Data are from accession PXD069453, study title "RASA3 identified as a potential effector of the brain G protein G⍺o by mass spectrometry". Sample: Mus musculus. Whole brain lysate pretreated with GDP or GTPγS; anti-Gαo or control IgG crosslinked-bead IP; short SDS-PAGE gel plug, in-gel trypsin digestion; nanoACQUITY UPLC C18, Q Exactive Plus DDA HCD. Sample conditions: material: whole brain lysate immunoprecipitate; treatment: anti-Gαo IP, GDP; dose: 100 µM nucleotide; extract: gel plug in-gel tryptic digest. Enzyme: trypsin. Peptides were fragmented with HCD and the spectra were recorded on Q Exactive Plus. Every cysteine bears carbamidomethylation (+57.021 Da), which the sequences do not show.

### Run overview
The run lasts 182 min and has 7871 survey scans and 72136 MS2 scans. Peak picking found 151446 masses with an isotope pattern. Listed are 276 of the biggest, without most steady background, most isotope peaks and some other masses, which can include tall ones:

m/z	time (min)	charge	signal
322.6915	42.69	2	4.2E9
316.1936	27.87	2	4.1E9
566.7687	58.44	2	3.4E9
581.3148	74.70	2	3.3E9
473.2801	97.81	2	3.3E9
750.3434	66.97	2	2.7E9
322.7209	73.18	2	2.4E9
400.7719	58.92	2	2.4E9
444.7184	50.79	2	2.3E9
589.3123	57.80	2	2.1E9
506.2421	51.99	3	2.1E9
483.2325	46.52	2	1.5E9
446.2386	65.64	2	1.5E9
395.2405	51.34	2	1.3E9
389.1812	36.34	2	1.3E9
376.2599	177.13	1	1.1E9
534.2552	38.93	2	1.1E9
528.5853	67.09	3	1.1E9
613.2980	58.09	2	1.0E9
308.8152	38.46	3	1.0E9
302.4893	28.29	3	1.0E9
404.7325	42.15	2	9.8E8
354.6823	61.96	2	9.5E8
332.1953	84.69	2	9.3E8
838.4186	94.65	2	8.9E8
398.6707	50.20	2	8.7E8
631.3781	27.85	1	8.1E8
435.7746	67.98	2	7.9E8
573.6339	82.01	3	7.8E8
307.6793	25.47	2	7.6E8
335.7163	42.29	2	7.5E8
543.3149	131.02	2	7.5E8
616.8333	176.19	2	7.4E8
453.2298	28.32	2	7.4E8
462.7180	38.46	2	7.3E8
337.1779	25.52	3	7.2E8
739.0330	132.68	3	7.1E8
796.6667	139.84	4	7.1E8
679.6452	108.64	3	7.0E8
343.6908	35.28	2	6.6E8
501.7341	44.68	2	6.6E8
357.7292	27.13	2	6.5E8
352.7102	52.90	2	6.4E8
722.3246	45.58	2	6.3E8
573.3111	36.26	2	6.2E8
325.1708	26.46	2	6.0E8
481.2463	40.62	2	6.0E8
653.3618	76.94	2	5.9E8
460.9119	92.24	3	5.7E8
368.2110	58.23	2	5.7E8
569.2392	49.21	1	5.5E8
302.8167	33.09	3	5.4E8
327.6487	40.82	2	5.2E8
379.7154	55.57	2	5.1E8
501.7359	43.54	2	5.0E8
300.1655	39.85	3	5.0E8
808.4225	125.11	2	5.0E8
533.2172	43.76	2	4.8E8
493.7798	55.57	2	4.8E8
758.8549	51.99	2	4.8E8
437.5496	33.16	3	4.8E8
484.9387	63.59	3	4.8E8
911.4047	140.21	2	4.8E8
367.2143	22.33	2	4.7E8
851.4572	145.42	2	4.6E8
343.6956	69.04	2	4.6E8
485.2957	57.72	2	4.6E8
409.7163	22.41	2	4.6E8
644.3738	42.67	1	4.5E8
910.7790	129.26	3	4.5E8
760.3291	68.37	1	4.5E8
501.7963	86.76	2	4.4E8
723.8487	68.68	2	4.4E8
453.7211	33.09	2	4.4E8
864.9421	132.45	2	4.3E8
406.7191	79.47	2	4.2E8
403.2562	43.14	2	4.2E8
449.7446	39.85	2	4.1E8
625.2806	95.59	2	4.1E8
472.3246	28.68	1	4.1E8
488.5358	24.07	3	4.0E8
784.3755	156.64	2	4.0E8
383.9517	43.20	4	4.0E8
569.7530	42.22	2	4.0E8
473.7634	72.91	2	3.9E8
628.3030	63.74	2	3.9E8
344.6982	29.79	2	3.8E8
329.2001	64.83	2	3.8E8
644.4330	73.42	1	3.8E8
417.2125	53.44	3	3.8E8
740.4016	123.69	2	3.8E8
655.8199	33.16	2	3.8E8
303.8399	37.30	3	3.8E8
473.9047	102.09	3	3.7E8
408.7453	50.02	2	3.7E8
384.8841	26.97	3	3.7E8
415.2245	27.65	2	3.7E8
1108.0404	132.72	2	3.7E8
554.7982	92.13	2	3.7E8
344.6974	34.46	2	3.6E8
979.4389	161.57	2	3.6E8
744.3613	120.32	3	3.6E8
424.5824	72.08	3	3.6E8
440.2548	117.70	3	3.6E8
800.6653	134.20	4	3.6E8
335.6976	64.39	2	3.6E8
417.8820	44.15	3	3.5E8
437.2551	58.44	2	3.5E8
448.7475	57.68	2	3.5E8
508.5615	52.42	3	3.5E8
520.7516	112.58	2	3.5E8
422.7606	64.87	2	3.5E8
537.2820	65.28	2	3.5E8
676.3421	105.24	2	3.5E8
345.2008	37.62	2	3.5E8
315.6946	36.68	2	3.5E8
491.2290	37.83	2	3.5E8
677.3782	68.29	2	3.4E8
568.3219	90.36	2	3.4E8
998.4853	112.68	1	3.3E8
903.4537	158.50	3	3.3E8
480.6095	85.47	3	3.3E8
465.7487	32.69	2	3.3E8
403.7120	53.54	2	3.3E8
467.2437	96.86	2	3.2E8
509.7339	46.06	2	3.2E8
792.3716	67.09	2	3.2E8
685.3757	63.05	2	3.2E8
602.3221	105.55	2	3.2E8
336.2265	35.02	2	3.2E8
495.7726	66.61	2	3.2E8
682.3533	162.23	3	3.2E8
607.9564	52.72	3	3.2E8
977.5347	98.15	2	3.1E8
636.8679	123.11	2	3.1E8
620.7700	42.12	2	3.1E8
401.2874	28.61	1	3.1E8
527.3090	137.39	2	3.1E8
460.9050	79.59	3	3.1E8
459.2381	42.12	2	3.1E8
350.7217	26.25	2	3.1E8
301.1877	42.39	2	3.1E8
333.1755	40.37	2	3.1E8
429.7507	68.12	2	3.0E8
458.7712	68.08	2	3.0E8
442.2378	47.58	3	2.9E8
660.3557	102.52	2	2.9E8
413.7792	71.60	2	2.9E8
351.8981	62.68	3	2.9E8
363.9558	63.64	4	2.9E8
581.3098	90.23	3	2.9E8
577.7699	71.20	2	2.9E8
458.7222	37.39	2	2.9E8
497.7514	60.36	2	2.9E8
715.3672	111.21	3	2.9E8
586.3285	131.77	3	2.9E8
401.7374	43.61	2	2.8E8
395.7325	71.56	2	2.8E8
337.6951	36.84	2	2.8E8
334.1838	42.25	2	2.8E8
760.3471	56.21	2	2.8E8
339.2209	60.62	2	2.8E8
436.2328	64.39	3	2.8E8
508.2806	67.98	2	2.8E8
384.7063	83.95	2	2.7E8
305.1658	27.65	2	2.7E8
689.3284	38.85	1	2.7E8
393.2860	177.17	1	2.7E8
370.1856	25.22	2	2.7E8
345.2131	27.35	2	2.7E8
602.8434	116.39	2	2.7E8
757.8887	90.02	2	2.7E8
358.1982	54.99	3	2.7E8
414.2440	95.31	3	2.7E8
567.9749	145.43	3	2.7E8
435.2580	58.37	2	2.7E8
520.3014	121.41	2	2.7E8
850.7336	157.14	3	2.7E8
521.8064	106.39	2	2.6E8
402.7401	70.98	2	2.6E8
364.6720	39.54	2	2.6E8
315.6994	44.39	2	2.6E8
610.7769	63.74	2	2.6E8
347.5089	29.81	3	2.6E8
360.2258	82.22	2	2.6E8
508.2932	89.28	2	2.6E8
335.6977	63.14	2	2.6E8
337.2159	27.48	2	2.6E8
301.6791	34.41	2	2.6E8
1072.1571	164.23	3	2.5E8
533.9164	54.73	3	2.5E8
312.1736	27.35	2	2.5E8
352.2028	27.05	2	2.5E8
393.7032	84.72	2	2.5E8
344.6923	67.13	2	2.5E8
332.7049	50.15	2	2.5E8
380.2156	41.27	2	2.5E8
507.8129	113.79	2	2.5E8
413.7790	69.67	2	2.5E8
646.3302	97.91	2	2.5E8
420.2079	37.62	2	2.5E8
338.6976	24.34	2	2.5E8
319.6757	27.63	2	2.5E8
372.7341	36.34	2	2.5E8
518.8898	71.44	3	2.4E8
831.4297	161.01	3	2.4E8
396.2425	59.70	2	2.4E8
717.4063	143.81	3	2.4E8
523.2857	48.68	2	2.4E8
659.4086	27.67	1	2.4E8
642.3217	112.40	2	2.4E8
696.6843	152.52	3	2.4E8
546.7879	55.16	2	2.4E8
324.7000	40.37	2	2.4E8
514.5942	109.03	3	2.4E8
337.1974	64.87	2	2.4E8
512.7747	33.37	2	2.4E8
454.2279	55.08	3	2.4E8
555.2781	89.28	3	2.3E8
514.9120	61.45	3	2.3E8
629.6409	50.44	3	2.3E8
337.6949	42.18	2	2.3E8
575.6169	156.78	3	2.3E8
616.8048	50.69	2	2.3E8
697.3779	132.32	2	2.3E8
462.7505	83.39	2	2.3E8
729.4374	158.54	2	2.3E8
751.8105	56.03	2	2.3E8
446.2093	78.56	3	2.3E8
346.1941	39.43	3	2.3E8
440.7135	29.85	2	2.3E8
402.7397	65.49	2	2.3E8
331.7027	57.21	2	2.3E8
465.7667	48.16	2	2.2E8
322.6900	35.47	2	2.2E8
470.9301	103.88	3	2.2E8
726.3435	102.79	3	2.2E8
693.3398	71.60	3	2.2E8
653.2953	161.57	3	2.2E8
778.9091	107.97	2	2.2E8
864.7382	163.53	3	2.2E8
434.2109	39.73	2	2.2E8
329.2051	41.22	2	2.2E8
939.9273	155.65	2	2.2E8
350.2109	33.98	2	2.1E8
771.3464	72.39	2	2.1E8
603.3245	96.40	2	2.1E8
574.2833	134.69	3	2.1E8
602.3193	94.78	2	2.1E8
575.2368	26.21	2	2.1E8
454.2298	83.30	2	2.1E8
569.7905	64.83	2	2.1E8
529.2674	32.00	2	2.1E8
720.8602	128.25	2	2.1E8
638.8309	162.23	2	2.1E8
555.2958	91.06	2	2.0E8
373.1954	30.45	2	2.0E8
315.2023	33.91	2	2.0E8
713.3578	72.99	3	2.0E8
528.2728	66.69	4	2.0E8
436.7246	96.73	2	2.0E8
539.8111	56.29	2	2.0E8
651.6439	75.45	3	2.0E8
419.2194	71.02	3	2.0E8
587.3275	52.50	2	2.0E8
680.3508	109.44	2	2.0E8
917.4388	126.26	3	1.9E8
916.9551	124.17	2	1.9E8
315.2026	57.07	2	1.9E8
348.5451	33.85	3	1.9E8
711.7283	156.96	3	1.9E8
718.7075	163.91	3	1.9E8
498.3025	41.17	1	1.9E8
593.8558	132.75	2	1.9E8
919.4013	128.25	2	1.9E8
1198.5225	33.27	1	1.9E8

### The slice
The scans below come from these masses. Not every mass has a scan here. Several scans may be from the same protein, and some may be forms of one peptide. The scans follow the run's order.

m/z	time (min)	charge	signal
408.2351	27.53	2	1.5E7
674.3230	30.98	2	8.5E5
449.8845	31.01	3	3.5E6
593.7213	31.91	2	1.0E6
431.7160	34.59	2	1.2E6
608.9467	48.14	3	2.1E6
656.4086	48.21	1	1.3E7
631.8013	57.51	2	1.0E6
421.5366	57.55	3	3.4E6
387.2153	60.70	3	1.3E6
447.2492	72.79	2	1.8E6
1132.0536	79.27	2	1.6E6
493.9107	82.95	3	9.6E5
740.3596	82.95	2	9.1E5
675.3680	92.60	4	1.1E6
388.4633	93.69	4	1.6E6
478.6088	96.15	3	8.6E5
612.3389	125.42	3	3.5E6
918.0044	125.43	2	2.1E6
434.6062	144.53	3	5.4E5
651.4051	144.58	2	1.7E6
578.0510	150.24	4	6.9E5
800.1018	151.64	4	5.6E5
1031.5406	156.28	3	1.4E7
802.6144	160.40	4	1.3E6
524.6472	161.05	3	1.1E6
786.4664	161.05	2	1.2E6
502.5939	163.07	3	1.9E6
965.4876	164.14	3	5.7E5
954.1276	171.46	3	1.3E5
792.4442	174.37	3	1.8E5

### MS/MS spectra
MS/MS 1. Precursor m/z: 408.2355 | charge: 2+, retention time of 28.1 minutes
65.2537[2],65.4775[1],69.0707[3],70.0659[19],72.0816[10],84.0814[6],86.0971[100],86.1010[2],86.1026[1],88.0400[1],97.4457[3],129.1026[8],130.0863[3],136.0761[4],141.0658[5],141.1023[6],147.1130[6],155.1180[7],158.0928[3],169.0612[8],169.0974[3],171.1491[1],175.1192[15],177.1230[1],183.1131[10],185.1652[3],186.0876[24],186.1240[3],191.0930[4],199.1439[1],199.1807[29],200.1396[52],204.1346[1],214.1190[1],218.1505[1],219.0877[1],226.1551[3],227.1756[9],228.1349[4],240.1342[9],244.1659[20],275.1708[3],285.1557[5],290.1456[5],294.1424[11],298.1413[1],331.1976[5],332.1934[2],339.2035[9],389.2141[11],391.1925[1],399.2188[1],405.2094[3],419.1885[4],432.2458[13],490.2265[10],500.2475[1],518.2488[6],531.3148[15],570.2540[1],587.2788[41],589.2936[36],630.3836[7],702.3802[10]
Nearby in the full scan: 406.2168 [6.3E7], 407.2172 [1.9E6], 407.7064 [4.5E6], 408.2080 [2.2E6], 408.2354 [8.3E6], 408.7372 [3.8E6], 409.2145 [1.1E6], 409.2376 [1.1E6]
Rank 1: ILVAEN[+0.9840]R, probability 90%
Fragment assignments: 175.1192 y(1) | 290.1456 y(2) | 419.1885 y(3) | 490.2265 y(4) | 589.2936 y(5) | 702.3802 y(6) | 227.1756 b(2) | 158.0928 y(1)-NH3 | 199.1807 a(2) | 72.0816 V immonium | 86.0971 L/I immonium
Likely interfering peptide: ANVVTSPK/2 at m/z 408.23, with 147.1130 y(1) | 186.0876 b(2) | 244.1659 y(2) | 285.1557 b(3) | 331.1976 y(3) | 432.2458 y(4) | 531.3148 y(5) | 630.3836 y(6)

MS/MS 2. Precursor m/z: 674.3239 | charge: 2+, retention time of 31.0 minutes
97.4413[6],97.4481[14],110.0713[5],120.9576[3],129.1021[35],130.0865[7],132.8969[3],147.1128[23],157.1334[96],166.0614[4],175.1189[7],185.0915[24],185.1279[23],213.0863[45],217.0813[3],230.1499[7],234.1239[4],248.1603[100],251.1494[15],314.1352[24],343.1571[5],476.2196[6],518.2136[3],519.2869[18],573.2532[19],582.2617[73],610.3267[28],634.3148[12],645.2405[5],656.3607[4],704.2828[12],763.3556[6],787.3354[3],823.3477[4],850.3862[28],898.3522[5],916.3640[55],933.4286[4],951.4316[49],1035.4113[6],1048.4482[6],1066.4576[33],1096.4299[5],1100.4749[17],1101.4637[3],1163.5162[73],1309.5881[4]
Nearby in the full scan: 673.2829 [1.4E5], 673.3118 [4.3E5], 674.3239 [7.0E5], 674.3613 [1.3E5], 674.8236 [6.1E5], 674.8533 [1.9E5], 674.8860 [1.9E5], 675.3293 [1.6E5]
Rank 1: ALPDTSEDRDTK, probability 99%
Fragment assignments: 147.1128 y(1) | 248.1603 y(2) | 519.2869 y(4) | 634.3148 y(5) | 763.3556 y(6) | 850.3862 y(7) | 951.4316 y(8) | 476.2196 y(8)²⁺ | 1066.4576 y(9) | 1163.5162 y(10) | 582.2617 y(10)²⁺ | 185.1279 b(2) | 1100.4749 b(10) | 129.1021 y(1)-H2O | 130.0865 y(1)-NH3 | 230.1499 y(2)-H2O | 933.4286 y(8)-H2O | 1048.4482 y(9)-H2O | 573.2532 y(10)-H2O²⁺ | 157.1334 a(2) | 185.0915 internal-PD-CO | 213.0863 internal-PD | 217.0813 internal-DT | 314.1352 internal-PDT

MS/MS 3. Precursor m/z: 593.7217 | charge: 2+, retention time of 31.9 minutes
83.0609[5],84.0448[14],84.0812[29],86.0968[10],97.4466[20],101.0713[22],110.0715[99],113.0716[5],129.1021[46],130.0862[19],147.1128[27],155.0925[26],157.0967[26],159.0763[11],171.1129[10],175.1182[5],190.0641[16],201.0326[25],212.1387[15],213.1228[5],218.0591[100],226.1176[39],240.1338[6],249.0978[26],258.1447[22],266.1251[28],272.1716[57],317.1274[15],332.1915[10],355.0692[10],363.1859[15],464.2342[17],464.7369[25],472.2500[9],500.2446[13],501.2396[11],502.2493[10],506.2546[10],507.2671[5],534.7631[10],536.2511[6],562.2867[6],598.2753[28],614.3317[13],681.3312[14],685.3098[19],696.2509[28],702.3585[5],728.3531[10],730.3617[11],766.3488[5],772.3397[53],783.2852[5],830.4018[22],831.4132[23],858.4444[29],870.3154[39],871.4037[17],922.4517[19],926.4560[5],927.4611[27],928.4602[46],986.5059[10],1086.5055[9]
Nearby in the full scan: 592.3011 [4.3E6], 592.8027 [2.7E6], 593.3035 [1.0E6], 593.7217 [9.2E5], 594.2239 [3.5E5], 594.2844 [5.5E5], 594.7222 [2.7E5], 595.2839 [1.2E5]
Rank 1: GCVSSPCS[+79.9663]PR, probability 98%
Fragment assignments: 175.1182 y(1) | 272.1716 y(2) | 696.2509 y(5) | 783.2852 y(6) | 870.3154 y(7) | 218.0591 b(2) | 317.1274 b(3) | 598.2753 y(5)-H3PO4 | 685.3098 y(6)-H3PO4 | 772.3397 y(7)-H3PO4 | 871.4037 y(8)-H3PO4 | 190.0641 a(2)

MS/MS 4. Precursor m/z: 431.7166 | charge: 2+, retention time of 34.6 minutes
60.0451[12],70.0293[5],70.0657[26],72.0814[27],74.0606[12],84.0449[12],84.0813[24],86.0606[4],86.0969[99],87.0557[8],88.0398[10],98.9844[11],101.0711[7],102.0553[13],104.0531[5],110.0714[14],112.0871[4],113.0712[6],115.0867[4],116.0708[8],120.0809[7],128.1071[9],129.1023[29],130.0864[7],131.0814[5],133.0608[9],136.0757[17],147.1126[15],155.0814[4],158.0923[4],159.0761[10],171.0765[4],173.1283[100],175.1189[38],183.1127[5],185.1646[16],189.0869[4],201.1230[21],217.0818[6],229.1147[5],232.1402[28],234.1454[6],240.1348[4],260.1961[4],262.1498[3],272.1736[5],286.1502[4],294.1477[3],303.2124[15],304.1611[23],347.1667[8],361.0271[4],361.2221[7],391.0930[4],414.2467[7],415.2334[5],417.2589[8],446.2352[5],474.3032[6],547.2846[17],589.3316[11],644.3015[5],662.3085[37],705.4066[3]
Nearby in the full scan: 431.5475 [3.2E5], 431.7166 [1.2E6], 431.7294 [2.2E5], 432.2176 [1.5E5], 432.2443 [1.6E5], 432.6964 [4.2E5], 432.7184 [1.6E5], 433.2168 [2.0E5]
Rank 1: SLDTVN[+0.9840]GR, probability 99%
Fragment assignments: 175.1189 y(1) | 232.1402 y(2) | 347.1667 y(3) | 446.2352 y(4) | 547.2846 y(5) | 662.3085 y(6) | 201.1230 b(2) | 158.0923 y(1)-NH3 | 644.3015 y(6)-H2O | 183.1127 b(2)-H2O | 60.0451 a(1) | 173.1283 a(2) | 189.0869 internal-DT-CO | 217.0818 internal-DT | 72.0814 V immonium | 74.0606 T immonium | 86.0969 L/I immonium | 88.0398 D immonium | 112.0871 R-NH3 immonium

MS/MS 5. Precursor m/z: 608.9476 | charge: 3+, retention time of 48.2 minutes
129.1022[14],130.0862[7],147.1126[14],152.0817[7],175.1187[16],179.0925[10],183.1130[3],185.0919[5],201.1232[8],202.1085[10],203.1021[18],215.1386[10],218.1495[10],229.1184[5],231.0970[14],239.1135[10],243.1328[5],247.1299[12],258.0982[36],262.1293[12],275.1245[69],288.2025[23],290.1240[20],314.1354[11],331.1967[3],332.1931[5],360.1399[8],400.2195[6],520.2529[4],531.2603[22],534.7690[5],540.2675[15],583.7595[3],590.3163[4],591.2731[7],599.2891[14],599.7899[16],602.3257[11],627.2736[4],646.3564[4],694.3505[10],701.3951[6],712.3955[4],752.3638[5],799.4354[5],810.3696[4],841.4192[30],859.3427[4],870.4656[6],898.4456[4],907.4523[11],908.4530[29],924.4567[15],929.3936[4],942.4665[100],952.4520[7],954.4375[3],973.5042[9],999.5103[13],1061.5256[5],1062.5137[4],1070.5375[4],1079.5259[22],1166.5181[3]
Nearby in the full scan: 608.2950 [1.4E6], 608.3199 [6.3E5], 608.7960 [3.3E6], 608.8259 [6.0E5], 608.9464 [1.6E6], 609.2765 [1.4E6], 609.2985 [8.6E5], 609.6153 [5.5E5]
Rank 1: TEEVLSPDGSPSKS[+79.9663]PSK, probability 85%
Fragment assignments: 147.1126 y(1) | 331.1967 y(3) | 810.3696 y(7) | 954.4375 y(9) | 1166.5181 y(11) | 583.7595 y(11)²⁺ | 627.2736 y(12)²⁺ | 231.0970 b(2) | 360.1399 b(3) | 129.1022 y(1)-H2O | 130.0862 y(1)-NH3 | 400.2195 y(4)-H3PO4 | 712.3955 y(7)-H3PO4 | 799.4354 y(8)-H3PO4 | 534.7690 y(11)-H3PO4²⁺ | 203.1021 a(2)

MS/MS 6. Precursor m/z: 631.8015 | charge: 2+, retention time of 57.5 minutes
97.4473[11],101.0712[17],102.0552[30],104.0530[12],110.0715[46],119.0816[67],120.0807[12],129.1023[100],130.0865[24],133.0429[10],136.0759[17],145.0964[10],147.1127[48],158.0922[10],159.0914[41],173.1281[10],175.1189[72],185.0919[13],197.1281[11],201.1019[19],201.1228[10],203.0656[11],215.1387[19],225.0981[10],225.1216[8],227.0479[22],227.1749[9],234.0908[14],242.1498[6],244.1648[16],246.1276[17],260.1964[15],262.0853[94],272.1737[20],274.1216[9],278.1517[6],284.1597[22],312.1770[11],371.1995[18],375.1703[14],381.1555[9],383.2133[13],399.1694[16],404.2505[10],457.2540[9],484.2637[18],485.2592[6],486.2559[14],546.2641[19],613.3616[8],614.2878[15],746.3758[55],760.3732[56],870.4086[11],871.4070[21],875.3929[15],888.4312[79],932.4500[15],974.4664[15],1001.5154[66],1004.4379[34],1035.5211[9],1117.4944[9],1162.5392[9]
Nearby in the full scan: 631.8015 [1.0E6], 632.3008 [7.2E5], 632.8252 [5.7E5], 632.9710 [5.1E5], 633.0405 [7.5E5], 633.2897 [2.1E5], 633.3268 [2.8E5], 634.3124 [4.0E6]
Rank 1: TCIQEFTAHR, probability 99%
Fragment assignments: 175.1189 y(1) | 312.1770 y(2) | 383.2133 y(3) | 484.2637 y(4) | 760.3732 y(6) | 888.4312 y(7) | 1001.5154 y(8) | 262.0853 b(2) | 375.1703 b(3) | 158.0922 y(1)-NH3 | 871.4070 y(7)-NH3 | 234.0908 a(2) | 101.0712 Q immonium | 102.0552 E immonium | 110.0715 H immonium | 120.0807 F immonium | 133.0429 C(cam) immonium

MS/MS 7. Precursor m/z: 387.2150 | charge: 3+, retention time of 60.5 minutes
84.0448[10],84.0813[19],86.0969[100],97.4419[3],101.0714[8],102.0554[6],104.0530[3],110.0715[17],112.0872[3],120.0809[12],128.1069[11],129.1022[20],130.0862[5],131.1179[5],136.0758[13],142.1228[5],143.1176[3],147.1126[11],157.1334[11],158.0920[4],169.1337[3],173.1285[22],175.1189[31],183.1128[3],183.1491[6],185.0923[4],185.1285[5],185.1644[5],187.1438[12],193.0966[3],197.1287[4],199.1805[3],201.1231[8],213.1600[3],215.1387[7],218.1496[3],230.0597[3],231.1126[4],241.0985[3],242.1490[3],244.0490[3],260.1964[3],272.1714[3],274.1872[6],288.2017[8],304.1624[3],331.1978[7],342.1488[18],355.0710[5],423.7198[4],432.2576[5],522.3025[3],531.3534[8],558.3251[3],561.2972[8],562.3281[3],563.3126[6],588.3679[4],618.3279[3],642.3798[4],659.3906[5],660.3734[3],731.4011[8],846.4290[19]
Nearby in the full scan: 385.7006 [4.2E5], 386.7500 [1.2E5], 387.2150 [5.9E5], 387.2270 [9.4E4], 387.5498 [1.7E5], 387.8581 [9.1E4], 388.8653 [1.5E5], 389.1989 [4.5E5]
Rank 1: LTVDGLEKER, probability 99%
Fragment assignments: 175.1189 y(1) | 304.1624 y(2) | 432.2576 y(3) | 561.2972 y(4) | 731.4011 y(6) | 846.4290 y(7) | 423.7198 y(7)²⁺ | 215.1387 b(2) | 158.0920 y(1)-NH3 | 197.1287 b(2)-H2O | 187.1438 a(2) | 84.0448 E-H2O immonium | 84.0813 K-NH3 immonium | 86.0969 L/I immonium | 102.0554 E immonium | 112.0872 R-NH3 immonium

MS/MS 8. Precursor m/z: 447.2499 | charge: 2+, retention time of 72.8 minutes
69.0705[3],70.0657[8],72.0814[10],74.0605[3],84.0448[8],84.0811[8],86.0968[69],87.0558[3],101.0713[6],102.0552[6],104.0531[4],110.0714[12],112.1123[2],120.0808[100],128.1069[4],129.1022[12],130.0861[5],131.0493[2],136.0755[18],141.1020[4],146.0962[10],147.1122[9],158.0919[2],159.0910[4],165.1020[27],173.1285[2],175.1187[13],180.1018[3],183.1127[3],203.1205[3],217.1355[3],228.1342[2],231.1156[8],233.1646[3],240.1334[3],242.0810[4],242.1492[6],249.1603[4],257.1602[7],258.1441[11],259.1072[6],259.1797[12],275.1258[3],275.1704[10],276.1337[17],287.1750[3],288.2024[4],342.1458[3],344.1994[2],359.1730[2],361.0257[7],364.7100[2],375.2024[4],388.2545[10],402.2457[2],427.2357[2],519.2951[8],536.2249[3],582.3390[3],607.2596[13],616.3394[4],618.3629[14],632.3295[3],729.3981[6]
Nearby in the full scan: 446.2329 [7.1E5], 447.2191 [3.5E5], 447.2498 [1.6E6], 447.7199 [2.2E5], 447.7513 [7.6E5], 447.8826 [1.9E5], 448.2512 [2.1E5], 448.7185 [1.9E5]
Rank 1: FQVMIQK, probability 99%
Fragment assignments: 147.1122 y(1) | 275.1704 y(2) | 388.2545 y(3) | 519.2951 y(4) | 618.3629 y(5) | 276.1337 b(2) | 375.2024 b(3) | 129.1022 y(1)-H2O | 130.0861 y(1)-NH3 | 257.1602 y(2)-H2O | 258.1441 y(2)-NH3 | 729.3981 y(6)-NH3 | 259.1072 b(2)-NH3 | 203.1205 internal-VM-CO | 228.1342 internal-QV | 231.1156 internal-VM | 242.1492 internal-IQ | 344.1994 internal-VMI | 359.1730 internal-QVM | 72.0814 V immonium | 84.0448 Q-NH3 immonium | 84.0811 K-NH3 immonium | 86.0968 L/I immonium | 101.0713 Q immonium | 104.0531 M immonium | 120.0808 F immonium

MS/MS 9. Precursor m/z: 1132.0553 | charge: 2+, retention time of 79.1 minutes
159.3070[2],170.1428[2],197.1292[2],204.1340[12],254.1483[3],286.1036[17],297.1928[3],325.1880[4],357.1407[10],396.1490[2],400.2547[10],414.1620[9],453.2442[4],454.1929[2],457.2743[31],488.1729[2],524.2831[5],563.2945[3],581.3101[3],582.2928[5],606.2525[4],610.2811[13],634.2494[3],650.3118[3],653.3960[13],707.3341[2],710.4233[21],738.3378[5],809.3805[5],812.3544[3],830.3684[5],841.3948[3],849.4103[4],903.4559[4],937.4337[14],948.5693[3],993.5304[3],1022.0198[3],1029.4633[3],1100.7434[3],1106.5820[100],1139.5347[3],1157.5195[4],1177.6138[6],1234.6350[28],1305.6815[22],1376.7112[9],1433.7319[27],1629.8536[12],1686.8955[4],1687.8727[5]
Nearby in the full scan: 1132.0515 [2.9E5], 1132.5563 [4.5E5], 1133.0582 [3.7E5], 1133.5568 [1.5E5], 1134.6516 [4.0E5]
Rank 1: no reliable match

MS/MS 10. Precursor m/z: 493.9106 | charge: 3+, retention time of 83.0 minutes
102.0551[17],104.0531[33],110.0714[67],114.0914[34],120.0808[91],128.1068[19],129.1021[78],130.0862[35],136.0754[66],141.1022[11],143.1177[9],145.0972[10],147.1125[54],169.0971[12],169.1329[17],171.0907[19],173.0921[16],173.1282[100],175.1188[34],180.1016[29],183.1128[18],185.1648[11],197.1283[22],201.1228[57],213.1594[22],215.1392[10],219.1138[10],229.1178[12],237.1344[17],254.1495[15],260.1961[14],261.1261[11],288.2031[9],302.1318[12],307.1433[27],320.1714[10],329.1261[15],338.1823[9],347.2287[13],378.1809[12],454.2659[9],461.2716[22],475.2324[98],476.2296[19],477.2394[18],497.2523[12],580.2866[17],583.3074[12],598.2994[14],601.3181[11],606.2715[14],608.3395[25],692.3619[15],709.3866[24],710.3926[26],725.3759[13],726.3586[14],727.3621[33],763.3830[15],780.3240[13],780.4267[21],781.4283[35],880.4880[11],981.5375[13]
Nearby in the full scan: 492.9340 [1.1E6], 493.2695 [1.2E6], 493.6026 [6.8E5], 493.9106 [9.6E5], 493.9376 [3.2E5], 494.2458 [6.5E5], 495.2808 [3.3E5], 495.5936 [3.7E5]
Rank 1: SIVTAEVSSMPACK, probability 99%
Fragment assignments: 147.1125 y(1) | 307.1433 y(2) | 378.1809 y(3) | 475.2324 y(4) | 606.2715 y(5) | 201.1228 b(2) | 601.3181 b(6) | 129.1021 y(1)-H2O | 130.0862 y(1)-NH3 | 183.1128 b(2)-H2O | 454.2659 b(5)-H2O | 583.3074 b(6)-H2O | 173.1282 a(2) | 302.1318 internal-TAE | 329.1261 internal-PAC | 102.0551 E immonium | 104.0531 M immonium

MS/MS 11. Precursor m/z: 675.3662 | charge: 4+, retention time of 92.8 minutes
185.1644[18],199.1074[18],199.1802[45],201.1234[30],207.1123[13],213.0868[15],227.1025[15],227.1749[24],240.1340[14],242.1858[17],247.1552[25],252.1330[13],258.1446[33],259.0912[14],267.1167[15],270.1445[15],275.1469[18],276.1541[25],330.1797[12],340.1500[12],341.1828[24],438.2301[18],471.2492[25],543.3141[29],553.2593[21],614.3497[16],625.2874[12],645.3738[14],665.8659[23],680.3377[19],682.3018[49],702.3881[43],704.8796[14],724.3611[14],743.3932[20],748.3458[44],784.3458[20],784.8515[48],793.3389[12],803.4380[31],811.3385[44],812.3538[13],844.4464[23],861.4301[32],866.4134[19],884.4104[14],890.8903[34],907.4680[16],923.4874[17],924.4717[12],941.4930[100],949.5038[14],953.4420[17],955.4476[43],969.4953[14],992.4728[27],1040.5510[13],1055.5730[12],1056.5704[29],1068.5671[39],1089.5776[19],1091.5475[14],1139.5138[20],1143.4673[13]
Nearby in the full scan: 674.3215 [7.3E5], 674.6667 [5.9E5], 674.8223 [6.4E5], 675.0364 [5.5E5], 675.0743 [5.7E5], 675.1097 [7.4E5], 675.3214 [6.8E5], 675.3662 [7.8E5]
Rank 1: ISFPTAAPQKDDKVSAVPTEAPEVAK as its M+2 isotope, probability 90%
Fragment assignments: 543.3141 y(5) | 614.3497 y(6) | 743.3932 y(7) | 844.4464 y(8) | 941.4930 y(9) | 471.2492 y(9)²⁺ | 201.1234 b(2) | 923.4874 y(9)-H2O | 924.4717 y(9)-NH3 | 330.1797 b(3)-H2O | 240.1340 internal-AAP | 252.1330 internal-PTA-H2O | 258.1446 internal-VSA | 270.1445 internal-PTA | 341.1828 internal-PTAA

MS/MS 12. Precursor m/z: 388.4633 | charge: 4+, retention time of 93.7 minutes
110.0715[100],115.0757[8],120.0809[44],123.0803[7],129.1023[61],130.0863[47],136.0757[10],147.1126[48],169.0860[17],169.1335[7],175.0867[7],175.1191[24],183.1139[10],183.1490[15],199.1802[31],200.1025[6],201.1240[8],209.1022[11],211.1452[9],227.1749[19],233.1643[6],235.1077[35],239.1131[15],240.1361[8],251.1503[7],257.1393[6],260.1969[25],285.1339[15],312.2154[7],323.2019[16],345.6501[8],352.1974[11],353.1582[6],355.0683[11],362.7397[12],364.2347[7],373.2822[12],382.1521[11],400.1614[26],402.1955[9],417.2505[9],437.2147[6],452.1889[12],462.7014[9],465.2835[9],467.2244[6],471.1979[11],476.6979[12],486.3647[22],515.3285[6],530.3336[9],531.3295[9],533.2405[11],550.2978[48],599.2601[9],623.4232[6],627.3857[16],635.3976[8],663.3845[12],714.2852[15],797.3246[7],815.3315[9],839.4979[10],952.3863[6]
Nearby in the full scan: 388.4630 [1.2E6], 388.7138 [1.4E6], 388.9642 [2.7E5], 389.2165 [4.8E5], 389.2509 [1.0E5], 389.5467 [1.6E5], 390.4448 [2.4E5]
Rank 1: LDFHAQDTHLILK, probability 99%
Fragment assignments: 147.1126 y(1) | 260.1969 y(2) | 373.2822 y(3) | 486.3647 y(4) | 623.4232 y(5) | 312.2154 y(5)²⁺ | 362.7397 y(6)²⁺ | 839.4979 y(7) | 533.2405 b(9)²⁺ | 129.1023 y(1)-H2O | 130.0863 y(1)-NH3 | 201.1240 a(2) | 352.1974 internal-THL | 364.2347 internal-HLI | 400.1614 internal-DFH | 452.1889 internal-HAQD | 465.2835 internal-THLI | 467.2244 internal-DTHL | 471.1979 internal-DFHA | 110.0715 H immonium | 120.0809 F immonium

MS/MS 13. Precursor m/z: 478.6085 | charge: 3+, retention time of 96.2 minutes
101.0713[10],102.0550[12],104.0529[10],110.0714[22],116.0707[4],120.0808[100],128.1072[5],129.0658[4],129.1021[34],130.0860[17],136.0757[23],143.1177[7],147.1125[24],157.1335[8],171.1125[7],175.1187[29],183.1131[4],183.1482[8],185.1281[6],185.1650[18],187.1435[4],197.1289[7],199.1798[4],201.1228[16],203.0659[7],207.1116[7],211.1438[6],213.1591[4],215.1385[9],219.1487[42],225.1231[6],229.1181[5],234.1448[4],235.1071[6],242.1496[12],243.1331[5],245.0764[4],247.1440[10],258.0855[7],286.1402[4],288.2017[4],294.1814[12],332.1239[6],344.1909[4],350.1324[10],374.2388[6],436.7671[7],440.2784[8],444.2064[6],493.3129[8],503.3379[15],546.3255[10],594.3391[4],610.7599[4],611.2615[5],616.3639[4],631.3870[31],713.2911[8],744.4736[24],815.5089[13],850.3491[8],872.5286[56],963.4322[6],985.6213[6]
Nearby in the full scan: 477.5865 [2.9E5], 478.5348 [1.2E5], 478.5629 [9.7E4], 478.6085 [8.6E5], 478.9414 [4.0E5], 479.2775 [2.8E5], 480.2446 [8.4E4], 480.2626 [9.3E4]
Rank 1: VFSDIGAIQSLKR, probability 99%
Fragment assignments: 175.1187 y(1) | 631.3870 y(5) | 744.4736 y(6) | 815.5089 y(7) | 872.5286 y(8) | 436.7671 y(8)²⁺ | 985.6213 y(9) | 493.3129 y(9)²⁺ | 594.3391 y(11)²⁺ | 247.1440 b(2) | 219.1487 a(2) | 129.0658 internal-GA | 143.1177 internal-IG-CO | 157.1335 internal-AI-CO | 171.1125 internal-IG | 183.1131 internal-SL-H2O | 185.1281 internal-AI | 201.1228 internal-SL | 203.0659 internal-SD | 207.1116 internal-FS-CO | 229.1181 internal-DI | 235.1071 internal-FS | 242.1496 internal-IQ | 286.1402 internal-DIG | 332.1239 internal-FSD-H2O | 350.1324 internal-FSD | 101.0713 Q immonium | 120.0808 F immonium

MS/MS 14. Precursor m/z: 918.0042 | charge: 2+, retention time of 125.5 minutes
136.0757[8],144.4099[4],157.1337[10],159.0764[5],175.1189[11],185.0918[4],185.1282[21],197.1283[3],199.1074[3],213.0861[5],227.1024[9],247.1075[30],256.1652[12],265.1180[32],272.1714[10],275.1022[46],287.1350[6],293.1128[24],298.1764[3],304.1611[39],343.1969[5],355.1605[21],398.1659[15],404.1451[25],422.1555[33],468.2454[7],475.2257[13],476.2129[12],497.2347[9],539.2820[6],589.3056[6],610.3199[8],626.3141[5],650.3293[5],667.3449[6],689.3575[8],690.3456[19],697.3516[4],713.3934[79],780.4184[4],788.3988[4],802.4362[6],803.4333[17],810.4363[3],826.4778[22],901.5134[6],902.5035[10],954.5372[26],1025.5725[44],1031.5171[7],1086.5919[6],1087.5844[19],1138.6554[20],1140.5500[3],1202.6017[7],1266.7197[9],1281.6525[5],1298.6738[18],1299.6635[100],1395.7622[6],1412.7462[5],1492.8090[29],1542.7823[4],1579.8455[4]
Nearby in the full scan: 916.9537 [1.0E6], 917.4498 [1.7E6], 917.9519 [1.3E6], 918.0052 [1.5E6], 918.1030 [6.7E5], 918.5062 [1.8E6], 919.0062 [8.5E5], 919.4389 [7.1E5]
Rank 1: ALASPEQLAQLPSSGLPR, probability 99%
Fragment assignments: 175.1189 y(1) | 272.1714 y(2) | 713.3934 y(7) | 826.4778 y(8) | 954.5372 y(9) | 1025.5725 y(10) | 1138.6554 y(11) | 1266.7197 y(12) | 1395.7622 y(13) | 1492.8090 y(14) | 1579.8455 y(15) | 185.1282 b(2) | 256.1652 b(3) | 343.1969 b(4) | 697.3516 b(7) | 810.4363 b(8) | 157.1337 a(2) | 298.1764 internal-LPS | 355.1605 internal-PEQ | 468.2454 internal-PEQL | 539.2820 internal-PEQLA | 667.3449 internal-PEQLAQ

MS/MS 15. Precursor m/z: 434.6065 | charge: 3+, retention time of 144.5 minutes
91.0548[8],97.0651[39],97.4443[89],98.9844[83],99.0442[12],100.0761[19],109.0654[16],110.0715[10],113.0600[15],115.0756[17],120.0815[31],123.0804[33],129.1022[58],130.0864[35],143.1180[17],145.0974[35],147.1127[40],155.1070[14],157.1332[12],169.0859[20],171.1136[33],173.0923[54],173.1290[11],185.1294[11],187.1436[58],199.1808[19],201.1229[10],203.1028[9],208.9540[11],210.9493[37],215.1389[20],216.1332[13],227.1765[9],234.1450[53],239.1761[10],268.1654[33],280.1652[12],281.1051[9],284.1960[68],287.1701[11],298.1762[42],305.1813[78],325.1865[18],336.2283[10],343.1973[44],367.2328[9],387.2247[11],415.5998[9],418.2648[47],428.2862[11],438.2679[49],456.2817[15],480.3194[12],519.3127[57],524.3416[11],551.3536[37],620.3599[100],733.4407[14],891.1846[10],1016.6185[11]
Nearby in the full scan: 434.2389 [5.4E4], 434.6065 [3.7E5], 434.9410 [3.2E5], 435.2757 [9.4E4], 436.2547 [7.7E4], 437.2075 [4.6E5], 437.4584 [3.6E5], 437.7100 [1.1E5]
Rank 1: ATIGILITTIASK, probability 99%
Fragment assignments: 147.1127 y(1) | 234.1450 y(2) | 305.1813 y(3) | 418.2648 y(4) | 519.3127 y(5) | 620.3599 y(6) | 733.4407 y(7) | 173.0923 b(2) | 343.1973 b(4) | 456.2817 b(5) | 129.1022 y(1)-H2O | 130.0864 y(1)-NH3 | 216.1332 y(2)-H2O | 287.1701 y(3)-H2O | 201.1229 y(4)-NH3²⁺ | 268.1654 b(3)-H2O | 325.1865 b(4)-H2O | 438.2679 b(5)-H2O | 551.3536 b(6)-H2O | 145.0974 a(2) | 428.2862 a(5) | 143.1180 internal-IG-CO | 157.1332 internal-IA-CO | 171.1136 internal-IG | 185.1294 internal-IA | 187.1436 internal-TI-CO | 199.1808 internal-IL-CO | 203.1028 internal-TT | 215.1389 internal-TI | 227.1765 internal-IL | 284.1960 internal-IGI | 387.2247 internal-TTIA

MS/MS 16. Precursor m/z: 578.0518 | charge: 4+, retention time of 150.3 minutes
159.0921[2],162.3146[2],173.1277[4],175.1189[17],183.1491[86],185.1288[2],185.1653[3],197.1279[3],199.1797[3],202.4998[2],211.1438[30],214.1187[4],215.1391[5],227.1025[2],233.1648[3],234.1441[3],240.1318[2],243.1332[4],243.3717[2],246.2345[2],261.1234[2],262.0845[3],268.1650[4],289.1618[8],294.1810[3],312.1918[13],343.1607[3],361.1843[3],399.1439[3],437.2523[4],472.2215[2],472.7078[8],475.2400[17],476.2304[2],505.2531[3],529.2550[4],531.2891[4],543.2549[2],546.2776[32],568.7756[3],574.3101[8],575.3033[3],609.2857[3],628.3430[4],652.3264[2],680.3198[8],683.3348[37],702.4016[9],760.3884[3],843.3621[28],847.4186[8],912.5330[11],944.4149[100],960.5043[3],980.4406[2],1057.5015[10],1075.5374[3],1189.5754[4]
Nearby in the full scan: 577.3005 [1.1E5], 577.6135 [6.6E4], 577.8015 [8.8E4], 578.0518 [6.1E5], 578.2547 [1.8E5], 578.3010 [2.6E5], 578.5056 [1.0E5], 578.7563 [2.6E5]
Rank 1: PGHTTVSLGGVLNDLSWHYVR as its M+1 isotope, probability 90%
Fragment assignments: 175.1189 y(1) | 437.2523 y(3) | 574.3101 y(4) | 760.3884 y(5) | 847.4186 y(6) | 960.5043 y(7) | 1075.5374 y(8) | 1189.5754 y(9) | 476.2304 b(5)-H2O | 159.0921 W immonium

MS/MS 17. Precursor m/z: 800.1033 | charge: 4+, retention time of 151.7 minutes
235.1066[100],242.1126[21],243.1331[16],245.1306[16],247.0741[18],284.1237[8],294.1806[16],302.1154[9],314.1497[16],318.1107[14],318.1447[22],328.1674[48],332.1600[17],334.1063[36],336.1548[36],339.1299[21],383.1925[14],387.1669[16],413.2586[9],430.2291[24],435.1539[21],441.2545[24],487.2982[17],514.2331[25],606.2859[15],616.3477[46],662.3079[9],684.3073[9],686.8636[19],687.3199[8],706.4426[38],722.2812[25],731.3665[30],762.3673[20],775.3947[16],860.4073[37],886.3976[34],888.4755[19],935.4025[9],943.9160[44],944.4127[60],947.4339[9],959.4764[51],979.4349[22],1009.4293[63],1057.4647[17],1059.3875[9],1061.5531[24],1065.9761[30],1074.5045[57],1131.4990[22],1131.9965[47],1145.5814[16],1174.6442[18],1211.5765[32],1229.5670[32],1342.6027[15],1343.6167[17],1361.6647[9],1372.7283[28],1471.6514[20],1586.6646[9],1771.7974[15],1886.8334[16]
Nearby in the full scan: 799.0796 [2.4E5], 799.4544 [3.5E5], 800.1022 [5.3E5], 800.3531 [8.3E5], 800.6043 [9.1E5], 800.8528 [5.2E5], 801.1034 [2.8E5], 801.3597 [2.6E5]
Rank 1: SFTSMDAPVMIMN[+0.9840]GKDEMHDVEDELAQR, probability 99%
Fragment assignments: 487.2982 y(4) | 616.3477 y(5) | 731.3665 y(6) | 860.4073 y(7) | 959.4764 y(8) | 1074.5045 y(9) | 1211.5765 y(10) | 606.2859 y(10)²⁺ | 1342.6027 y(11) | 1471.6514 y(12) | 1586.6646 y(13) | 1771.7974 y(15) | 886.3976 y(15)²⁺ | 1886.8334 y(16) | 943.9160 y(16)²⁺ | 1009.4293 y(17)²⁺ | 1065.9761 y(18)²⁺ | 1131.4990 y(19)²⁺ | 1229.5670 y(21)²⁺ | 235.1066 b(2) | 336.1548 b(3) | 1057.4647 y(9)-NH3 | 935.4025 y(16)-NH3²⁺ | 318.1447 b(3)-H2O | 722.2812 b(7)-H2O | 243.1331 internal-EL | 245.1306 internal-MI | 247.0741 internal-MD | 284.1237 internal-DAP | 318.1107 internal-MDA | 328.1674 internal-PVM | 334.1063 internal-SMD | 383.1925 internal-DAPV | 435.1539 internal-TSMD | 441.2545 internal-PVMI | 687.3199 internal-PVMIMN[+0.9840] | 944.4127 y(16)²⁺ 13C | 1131.9965 y(19)²⁺ 13C | 1343.6167 y(11) 13C

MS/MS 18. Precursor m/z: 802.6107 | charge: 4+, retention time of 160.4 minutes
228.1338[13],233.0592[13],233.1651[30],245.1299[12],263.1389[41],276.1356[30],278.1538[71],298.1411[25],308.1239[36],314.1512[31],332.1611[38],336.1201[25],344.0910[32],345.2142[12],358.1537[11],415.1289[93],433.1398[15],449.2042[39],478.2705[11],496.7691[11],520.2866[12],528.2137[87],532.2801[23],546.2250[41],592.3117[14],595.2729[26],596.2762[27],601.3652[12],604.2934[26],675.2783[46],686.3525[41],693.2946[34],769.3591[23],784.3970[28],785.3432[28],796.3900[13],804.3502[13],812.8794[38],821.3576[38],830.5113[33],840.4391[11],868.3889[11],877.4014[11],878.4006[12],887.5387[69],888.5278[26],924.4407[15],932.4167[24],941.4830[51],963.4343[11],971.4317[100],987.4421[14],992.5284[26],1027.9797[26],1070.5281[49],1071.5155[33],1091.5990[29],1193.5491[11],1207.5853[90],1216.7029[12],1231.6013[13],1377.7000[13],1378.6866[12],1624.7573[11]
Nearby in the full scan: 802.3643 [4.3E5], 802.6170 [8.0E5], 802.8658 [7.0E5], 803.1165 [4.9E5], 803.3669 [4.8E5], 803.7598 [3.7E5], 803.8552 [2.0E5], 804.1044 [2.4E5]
Rank 1: no peptide assigned

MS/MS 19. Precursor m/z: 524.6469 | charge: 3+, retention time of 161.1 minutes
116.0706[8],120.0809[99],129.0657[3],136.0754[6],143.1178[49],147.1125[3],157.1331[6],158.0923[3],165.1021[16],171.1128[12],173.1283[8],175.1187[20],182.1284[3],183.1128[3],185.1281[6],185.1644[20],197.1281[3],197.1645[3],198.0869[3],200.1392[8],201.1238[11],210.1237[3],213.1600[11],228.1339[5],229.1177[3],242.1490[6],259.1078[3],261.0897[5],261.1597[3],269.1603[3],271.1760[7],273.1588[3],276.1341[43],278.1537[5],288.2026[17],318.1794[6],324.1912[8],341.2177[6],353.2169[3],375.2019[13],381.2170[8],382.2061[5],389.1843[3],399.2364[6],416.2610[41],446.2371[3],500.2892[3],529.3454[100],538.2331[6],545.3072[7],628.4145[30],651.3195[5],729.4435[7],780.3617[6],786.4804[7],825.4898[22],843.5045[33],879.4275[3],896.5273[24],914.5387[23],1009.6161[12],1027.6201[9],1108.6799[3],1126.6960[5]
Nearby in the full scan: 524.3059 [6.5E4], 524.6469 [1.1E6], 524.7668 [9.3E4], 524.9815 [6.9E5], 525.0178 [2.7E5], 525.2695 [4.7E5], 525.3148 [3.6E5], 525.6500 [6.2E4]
Rank 1: GLFQVLAGGTVLQLR, probability 99%
Fragment assignments: 175.1187 y(1) | 288.2026 y(2) | 416.2610 y(3) | 529.3454 y(4) | 628.4145 y(5) | 786.4804 y(7) | 843.5045 y(8) | 914.5387 y(9) | 1027.6201 y(10) | 1126.6960 y(11) | 171.1128 b(2) | 318.1794 b(3) | 446.2371 b(4) | 545.3072 b(5) | 158.0923 y(1)-NH3 | 271.1760 y(2)-NH3 | 399.2364 y(3)-NH3 | 825.4898 y(8)-H2O | 896.5273 y(9)-H2O | 1009.6161 y(10)-H2O | 1108.6799 y(11)-H2O | 143.1178 a(2) | 129.0657 internal-AG | 157.1331 internal-LA-CO | 173.1283 internal-TV-CO | 183.1128 internal-TV-H2O | 185.1281 internal-LA | 185.1644 internal-VL-CO | 200.1392 internal-QV-CO | 201.1238 internal-TV | 213.1600 internal-VL | 228.1339 internal-QV | 242.1490 internal-LQ | 261.1597 internal-LF | 276.1341 internal-FQ | 341.2177 internal-QVL | 375.2019 internal-FQV | 120.0809 F immonium

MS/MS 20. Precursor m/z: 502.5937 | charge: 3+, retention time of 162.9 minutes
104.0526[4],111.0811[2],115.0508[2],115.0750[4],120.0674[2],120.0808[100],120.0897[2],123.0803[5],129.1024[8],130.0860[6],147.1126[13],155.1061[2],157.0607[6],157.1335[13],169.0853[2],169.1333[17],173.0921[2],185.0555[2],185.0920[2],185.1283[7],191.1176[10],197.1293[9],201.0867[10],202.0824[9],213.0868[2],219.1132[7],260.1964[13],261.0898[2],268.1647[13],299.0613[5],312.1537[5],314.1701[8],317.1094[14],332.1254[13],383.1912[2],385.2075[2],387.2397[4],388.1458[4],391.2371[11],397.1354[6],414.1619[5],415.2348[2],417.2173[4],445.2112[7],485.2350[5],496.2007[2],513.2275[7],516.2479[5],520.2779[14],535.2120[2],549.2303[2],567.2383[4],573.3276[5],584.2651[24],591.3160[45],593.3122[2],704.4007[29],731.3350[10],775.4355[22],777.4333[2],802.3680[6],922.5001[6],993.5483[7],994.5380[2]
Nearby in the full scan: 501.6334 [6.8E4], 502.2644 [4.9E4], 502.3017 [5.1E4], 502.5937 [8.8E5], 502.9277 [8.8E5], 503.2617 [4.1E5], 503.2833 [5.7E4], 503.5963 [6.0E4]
Rank 1: SNDPVAFALAEMLK, probability 99%
Fragment assignments: 147.1126 y(1) | 260.1964 y(2) | 391.2371 y(3) | 520.2779 y(4) | 591.3160 y(5) | 704.4007 y(6) | 775.4355 y(7) | 922.5001 y(8) | 993.5483 y(9) | 202.0824 b(2) | 317.1094 b(3) | 414.1619 b(4) | 513.2275 b(5) | 584.2651 b(6) | 731.3350 b(7) | 802.3680 b(8) | 129.1024 y(1)-H2O | 130.0860 y(1)-NH3 | 185.0555 b(2)-NH3 | 397.1354 b(4)-NH3 | 496.2007 b(5)-NH3 | 567.2383 b(6)-NH3 | 485.2350 a(5) | 157.1335 internal-AL-CO | 169.1333 internal-PV-CO | 173.0921 internal-AE-CO | 185.0920 internal-DP-CO | 185.1283 internal-AL | 191.1176 internal-AF-CO | 197.1293 internal-PV | 201.0867 internal-AE | 213.0868 internal-DP | 219.1132 internal-AF | 261.0898 internal-EM | 268.1647 internal-PVA | 312.1537 internal-DPV | 314.1701 internal-LAE | 332.1254 internal-AEM | 383.1912 internal-DPVA | 385.2075 internal-ALAE | 415.2348 internal-PVAF | 445.2112 internal-LAEM | 104.0526 M immonium | 120.0808 F immonium

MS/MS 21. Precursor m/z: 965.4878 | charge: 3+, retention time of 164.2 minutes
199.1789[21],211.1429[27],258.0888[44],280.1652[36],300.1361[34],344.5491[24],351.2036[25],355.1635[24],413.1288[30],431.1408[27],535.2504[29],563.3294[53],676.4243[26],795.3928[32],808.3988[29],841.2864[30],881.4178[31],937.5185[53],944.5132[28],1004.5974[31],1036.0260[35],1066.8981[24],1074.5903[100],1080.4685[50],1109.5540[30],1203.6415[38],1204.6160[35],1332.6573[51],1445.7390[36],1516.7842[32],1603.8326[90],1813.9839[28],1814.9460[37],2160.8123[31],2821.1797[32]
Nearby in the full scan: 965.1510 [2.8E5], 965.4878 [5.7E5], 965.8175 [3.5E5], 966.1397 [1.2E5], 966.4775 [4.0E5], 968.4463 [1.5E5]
Rank 1: LPGTSGYFPCPLSALEEHNFLFQLR as its M+1 isotope, probability 99%
Fragment assignments: 563.3294 y(4) | 676.4243 y(5) | 937.5185 y(7) | 1074.5903 y(8) | 1203.6415 y(9) | 1332.6573 y(10) | 1445.7390 y(11) | 1516.7842 y(12) | 1603.8326 y(13) | 1813.9839 y(15) | 1036.0260 y(17)²⁺ | 1109.5540 y(18)²⁺ | 211.1429 b(2) | 1080.4685 b(10) | 351.2036 b(4)-H2O | 258.0888 internal-PC

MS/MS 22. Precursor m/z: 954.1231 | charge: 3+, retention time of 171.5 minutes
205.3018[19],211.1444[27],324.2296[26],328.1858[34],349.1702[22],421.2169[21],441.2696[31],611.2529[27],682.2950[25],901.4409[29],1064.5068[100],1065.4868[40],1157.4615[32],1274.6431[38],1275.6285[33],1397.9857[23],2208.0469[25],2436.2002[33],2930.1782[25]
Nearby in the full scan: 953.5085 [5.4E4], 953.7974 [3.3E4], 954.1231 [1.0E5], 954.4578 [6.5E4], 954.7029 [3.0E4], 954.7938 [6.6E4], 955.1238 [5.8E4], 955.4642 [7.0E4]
Rank 1: KGEWSEALYPLLTTLTDCVAMMSDK as its M+1 isotope, probability 90%
Fragment assignments: 349.1702 y(3) | 611.2529 y(5) | 682.2950 y(6) | 1157.4615 y(10) | 901.4409 b(8) | 1064.5068 b(9) | 1274.6431 b(11) | 211.1444 internal-PL | 324.2296 internal-PLL

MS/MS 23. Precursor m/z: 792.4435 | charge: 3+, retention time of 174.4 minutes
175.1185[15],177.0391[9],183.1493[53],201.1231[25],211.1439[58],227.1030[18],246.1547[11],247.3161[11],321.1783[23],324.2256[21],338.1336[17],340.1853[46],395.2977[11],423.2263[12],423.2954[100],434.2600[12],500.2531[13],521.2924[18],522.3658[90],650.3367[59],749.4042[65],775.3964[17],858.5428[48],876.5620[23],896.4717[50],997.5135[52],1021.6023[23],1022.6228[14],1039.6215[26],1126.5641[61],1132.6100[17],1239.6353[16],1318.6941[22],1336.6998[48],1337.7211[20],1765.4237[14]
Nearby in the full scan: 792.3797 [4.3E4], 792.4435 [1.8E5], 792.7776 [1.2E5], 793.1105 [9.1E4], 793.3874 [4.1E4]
Rank 1: VPLLVPGLSYPLETFVESLSSK, probability 99%
Fragment assignments: 321.1783 y(3) | 434.2600 y(4) | 521.2924 y(5) | 650.3367 y(6) | 749.4042 y(7) | 896.4717 y(8) | 997.5135 y(9) | 1126.5641 y(10) | 1239.6353 y(11) | 1336.6998 y(12) | 423.2954 b(4) | 522.3658 b(5) | 876.5620 b(9) | 1039.6215 b(10) | 1318.6941 y(12)-H2O | 858.5428 b(9)-H2O | 1021.6023 b(10)-H2O | 183.1493 internal-PL-CO | 201.1231 internal-LS | 211.1439 internal-PL | 324.2256 internal-PLL | 340.1853 internal-PLE

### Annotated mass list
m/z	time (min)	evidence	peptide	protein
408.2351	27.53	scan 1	ILVAEN[+0.9840]R	Sarm1 (or a close relative)
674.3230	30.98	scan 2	ALPDTSEDRDTK	Strn
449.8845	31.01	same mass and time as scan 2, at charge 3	ALPDTSEDRDTK	Strn
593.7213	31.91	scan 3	GCVSSPCS[+79.9663]PR	Tsc22d4
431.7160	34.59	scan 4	SLDTVN[+0.9840]GR	a variant or close relative of Inpp4a
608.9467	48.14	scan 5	TEEVLSPDGSPSKS[+79.9663]PSK	Add3
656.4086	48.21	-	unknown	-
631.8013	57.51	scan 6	TCIQEFTAHR	Strn
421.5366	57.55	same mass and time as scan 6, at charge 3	TCIQEFTAHR	Strn
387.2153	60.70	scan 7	LTVDGLEKER	Mapre3
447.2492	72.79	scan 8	FQVMIQK	Trappc6b
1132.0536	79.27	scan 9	unknown	-
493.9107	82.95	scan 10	SIVTAEVSSMPACK	Trappc6b
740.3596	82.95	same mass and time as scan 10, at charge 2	SIVTAEVSSMPACK	Trappc6b
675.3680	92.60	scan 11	ISFPTAAPQKDDKVSAVPTEAPEVAK as its M+2 isotope	Unc13a
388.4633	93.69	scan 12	LDFHAQDTHLILK	Cep170b
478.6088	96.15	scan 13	VFSDIGAIQSLKR	Sarm1
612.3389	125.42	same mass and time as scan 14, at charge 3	ALASPEQLAQLPSSGLPR	Tsc22d4
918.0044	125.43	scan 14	ALASPEQLAQLPSSGLPR	Tsc22d4
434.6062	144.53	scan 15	ATIGILITTIASK	Tnpo2
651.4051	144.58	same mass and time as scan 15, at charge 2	ATIGILITTIASK	Tnpo2
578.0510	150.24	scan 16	PGHTTVSLGGVLNDLSWHYVR as its M+1 isotope	-
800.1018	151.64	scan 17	SFTSMDAPVMIMN[+0.9840]GKDEMHDVEDELAQR	Add3
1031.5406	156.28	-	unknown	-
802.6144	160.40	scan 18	unknown	-
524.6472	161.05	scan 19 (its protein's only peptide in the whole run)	GLFQVLAGGTVLQLR	C1qa (rests on one peptide)
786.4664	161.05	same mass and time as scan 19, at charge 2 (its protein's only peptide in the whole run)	GLFQVLAGGTVLQLR	C1qa (rests on one peptide)
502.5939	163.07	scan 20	SNDPVAFALAEMLK	Tmod1
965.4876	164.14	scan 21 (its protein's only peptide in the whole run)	LPGTSGYFPCPLSALEEHNFLFQLR as its M+1 isotope	Trappc14 (rests on one peptide)
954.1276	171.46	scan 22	KGEWSEALYPLLTTLTDCVAMMSDK as its M+1 isotope	a variant or close relative of Inpp4a
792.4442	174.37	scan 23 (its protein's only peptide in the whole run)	VPLLVPGLSYPLETFVESLSSK	Bbs1 (rests on one peptide)

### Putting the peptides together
- Scans 1 and 13: 2 peptides of NAD(+) hydrolase SARM1 (Sarm1, Q6PDS3). These scans cover residues 151-157 and 364-376 of its 724 residues. 1 of the peptides could also come from a close relative.
- Scans 2 and 6: 2 peptides of Striatin (Strn, O55106). These scans cover residues 271-282 and 739-748 of its 780 residues.
- Scans 3 and 14: 2 peptides of Tsc22 domain family, member 4 (Tsc22d4, D3YZZ4). These scans cover residues 31-40 and 140-157 of its 168 residues.
- Scans 4 and 22: 2 peptides of Inositol polyphosphate-4-phosphatase type I A (Inpp4a, Q9EPW0) or of its close relatives.
- Scans 5 and 17: 2 peptides of Gamma-adducin (Add3, Q9QYB5). These scans cover residues 618-645 and 668-684 of its 706 residues.
- Scans 8 and 10: 2 peptides of Trafficking protein particle complex subunit 6B (Trappc6b, Q9D289). These scans cover residues 137-157 of its 158 residues.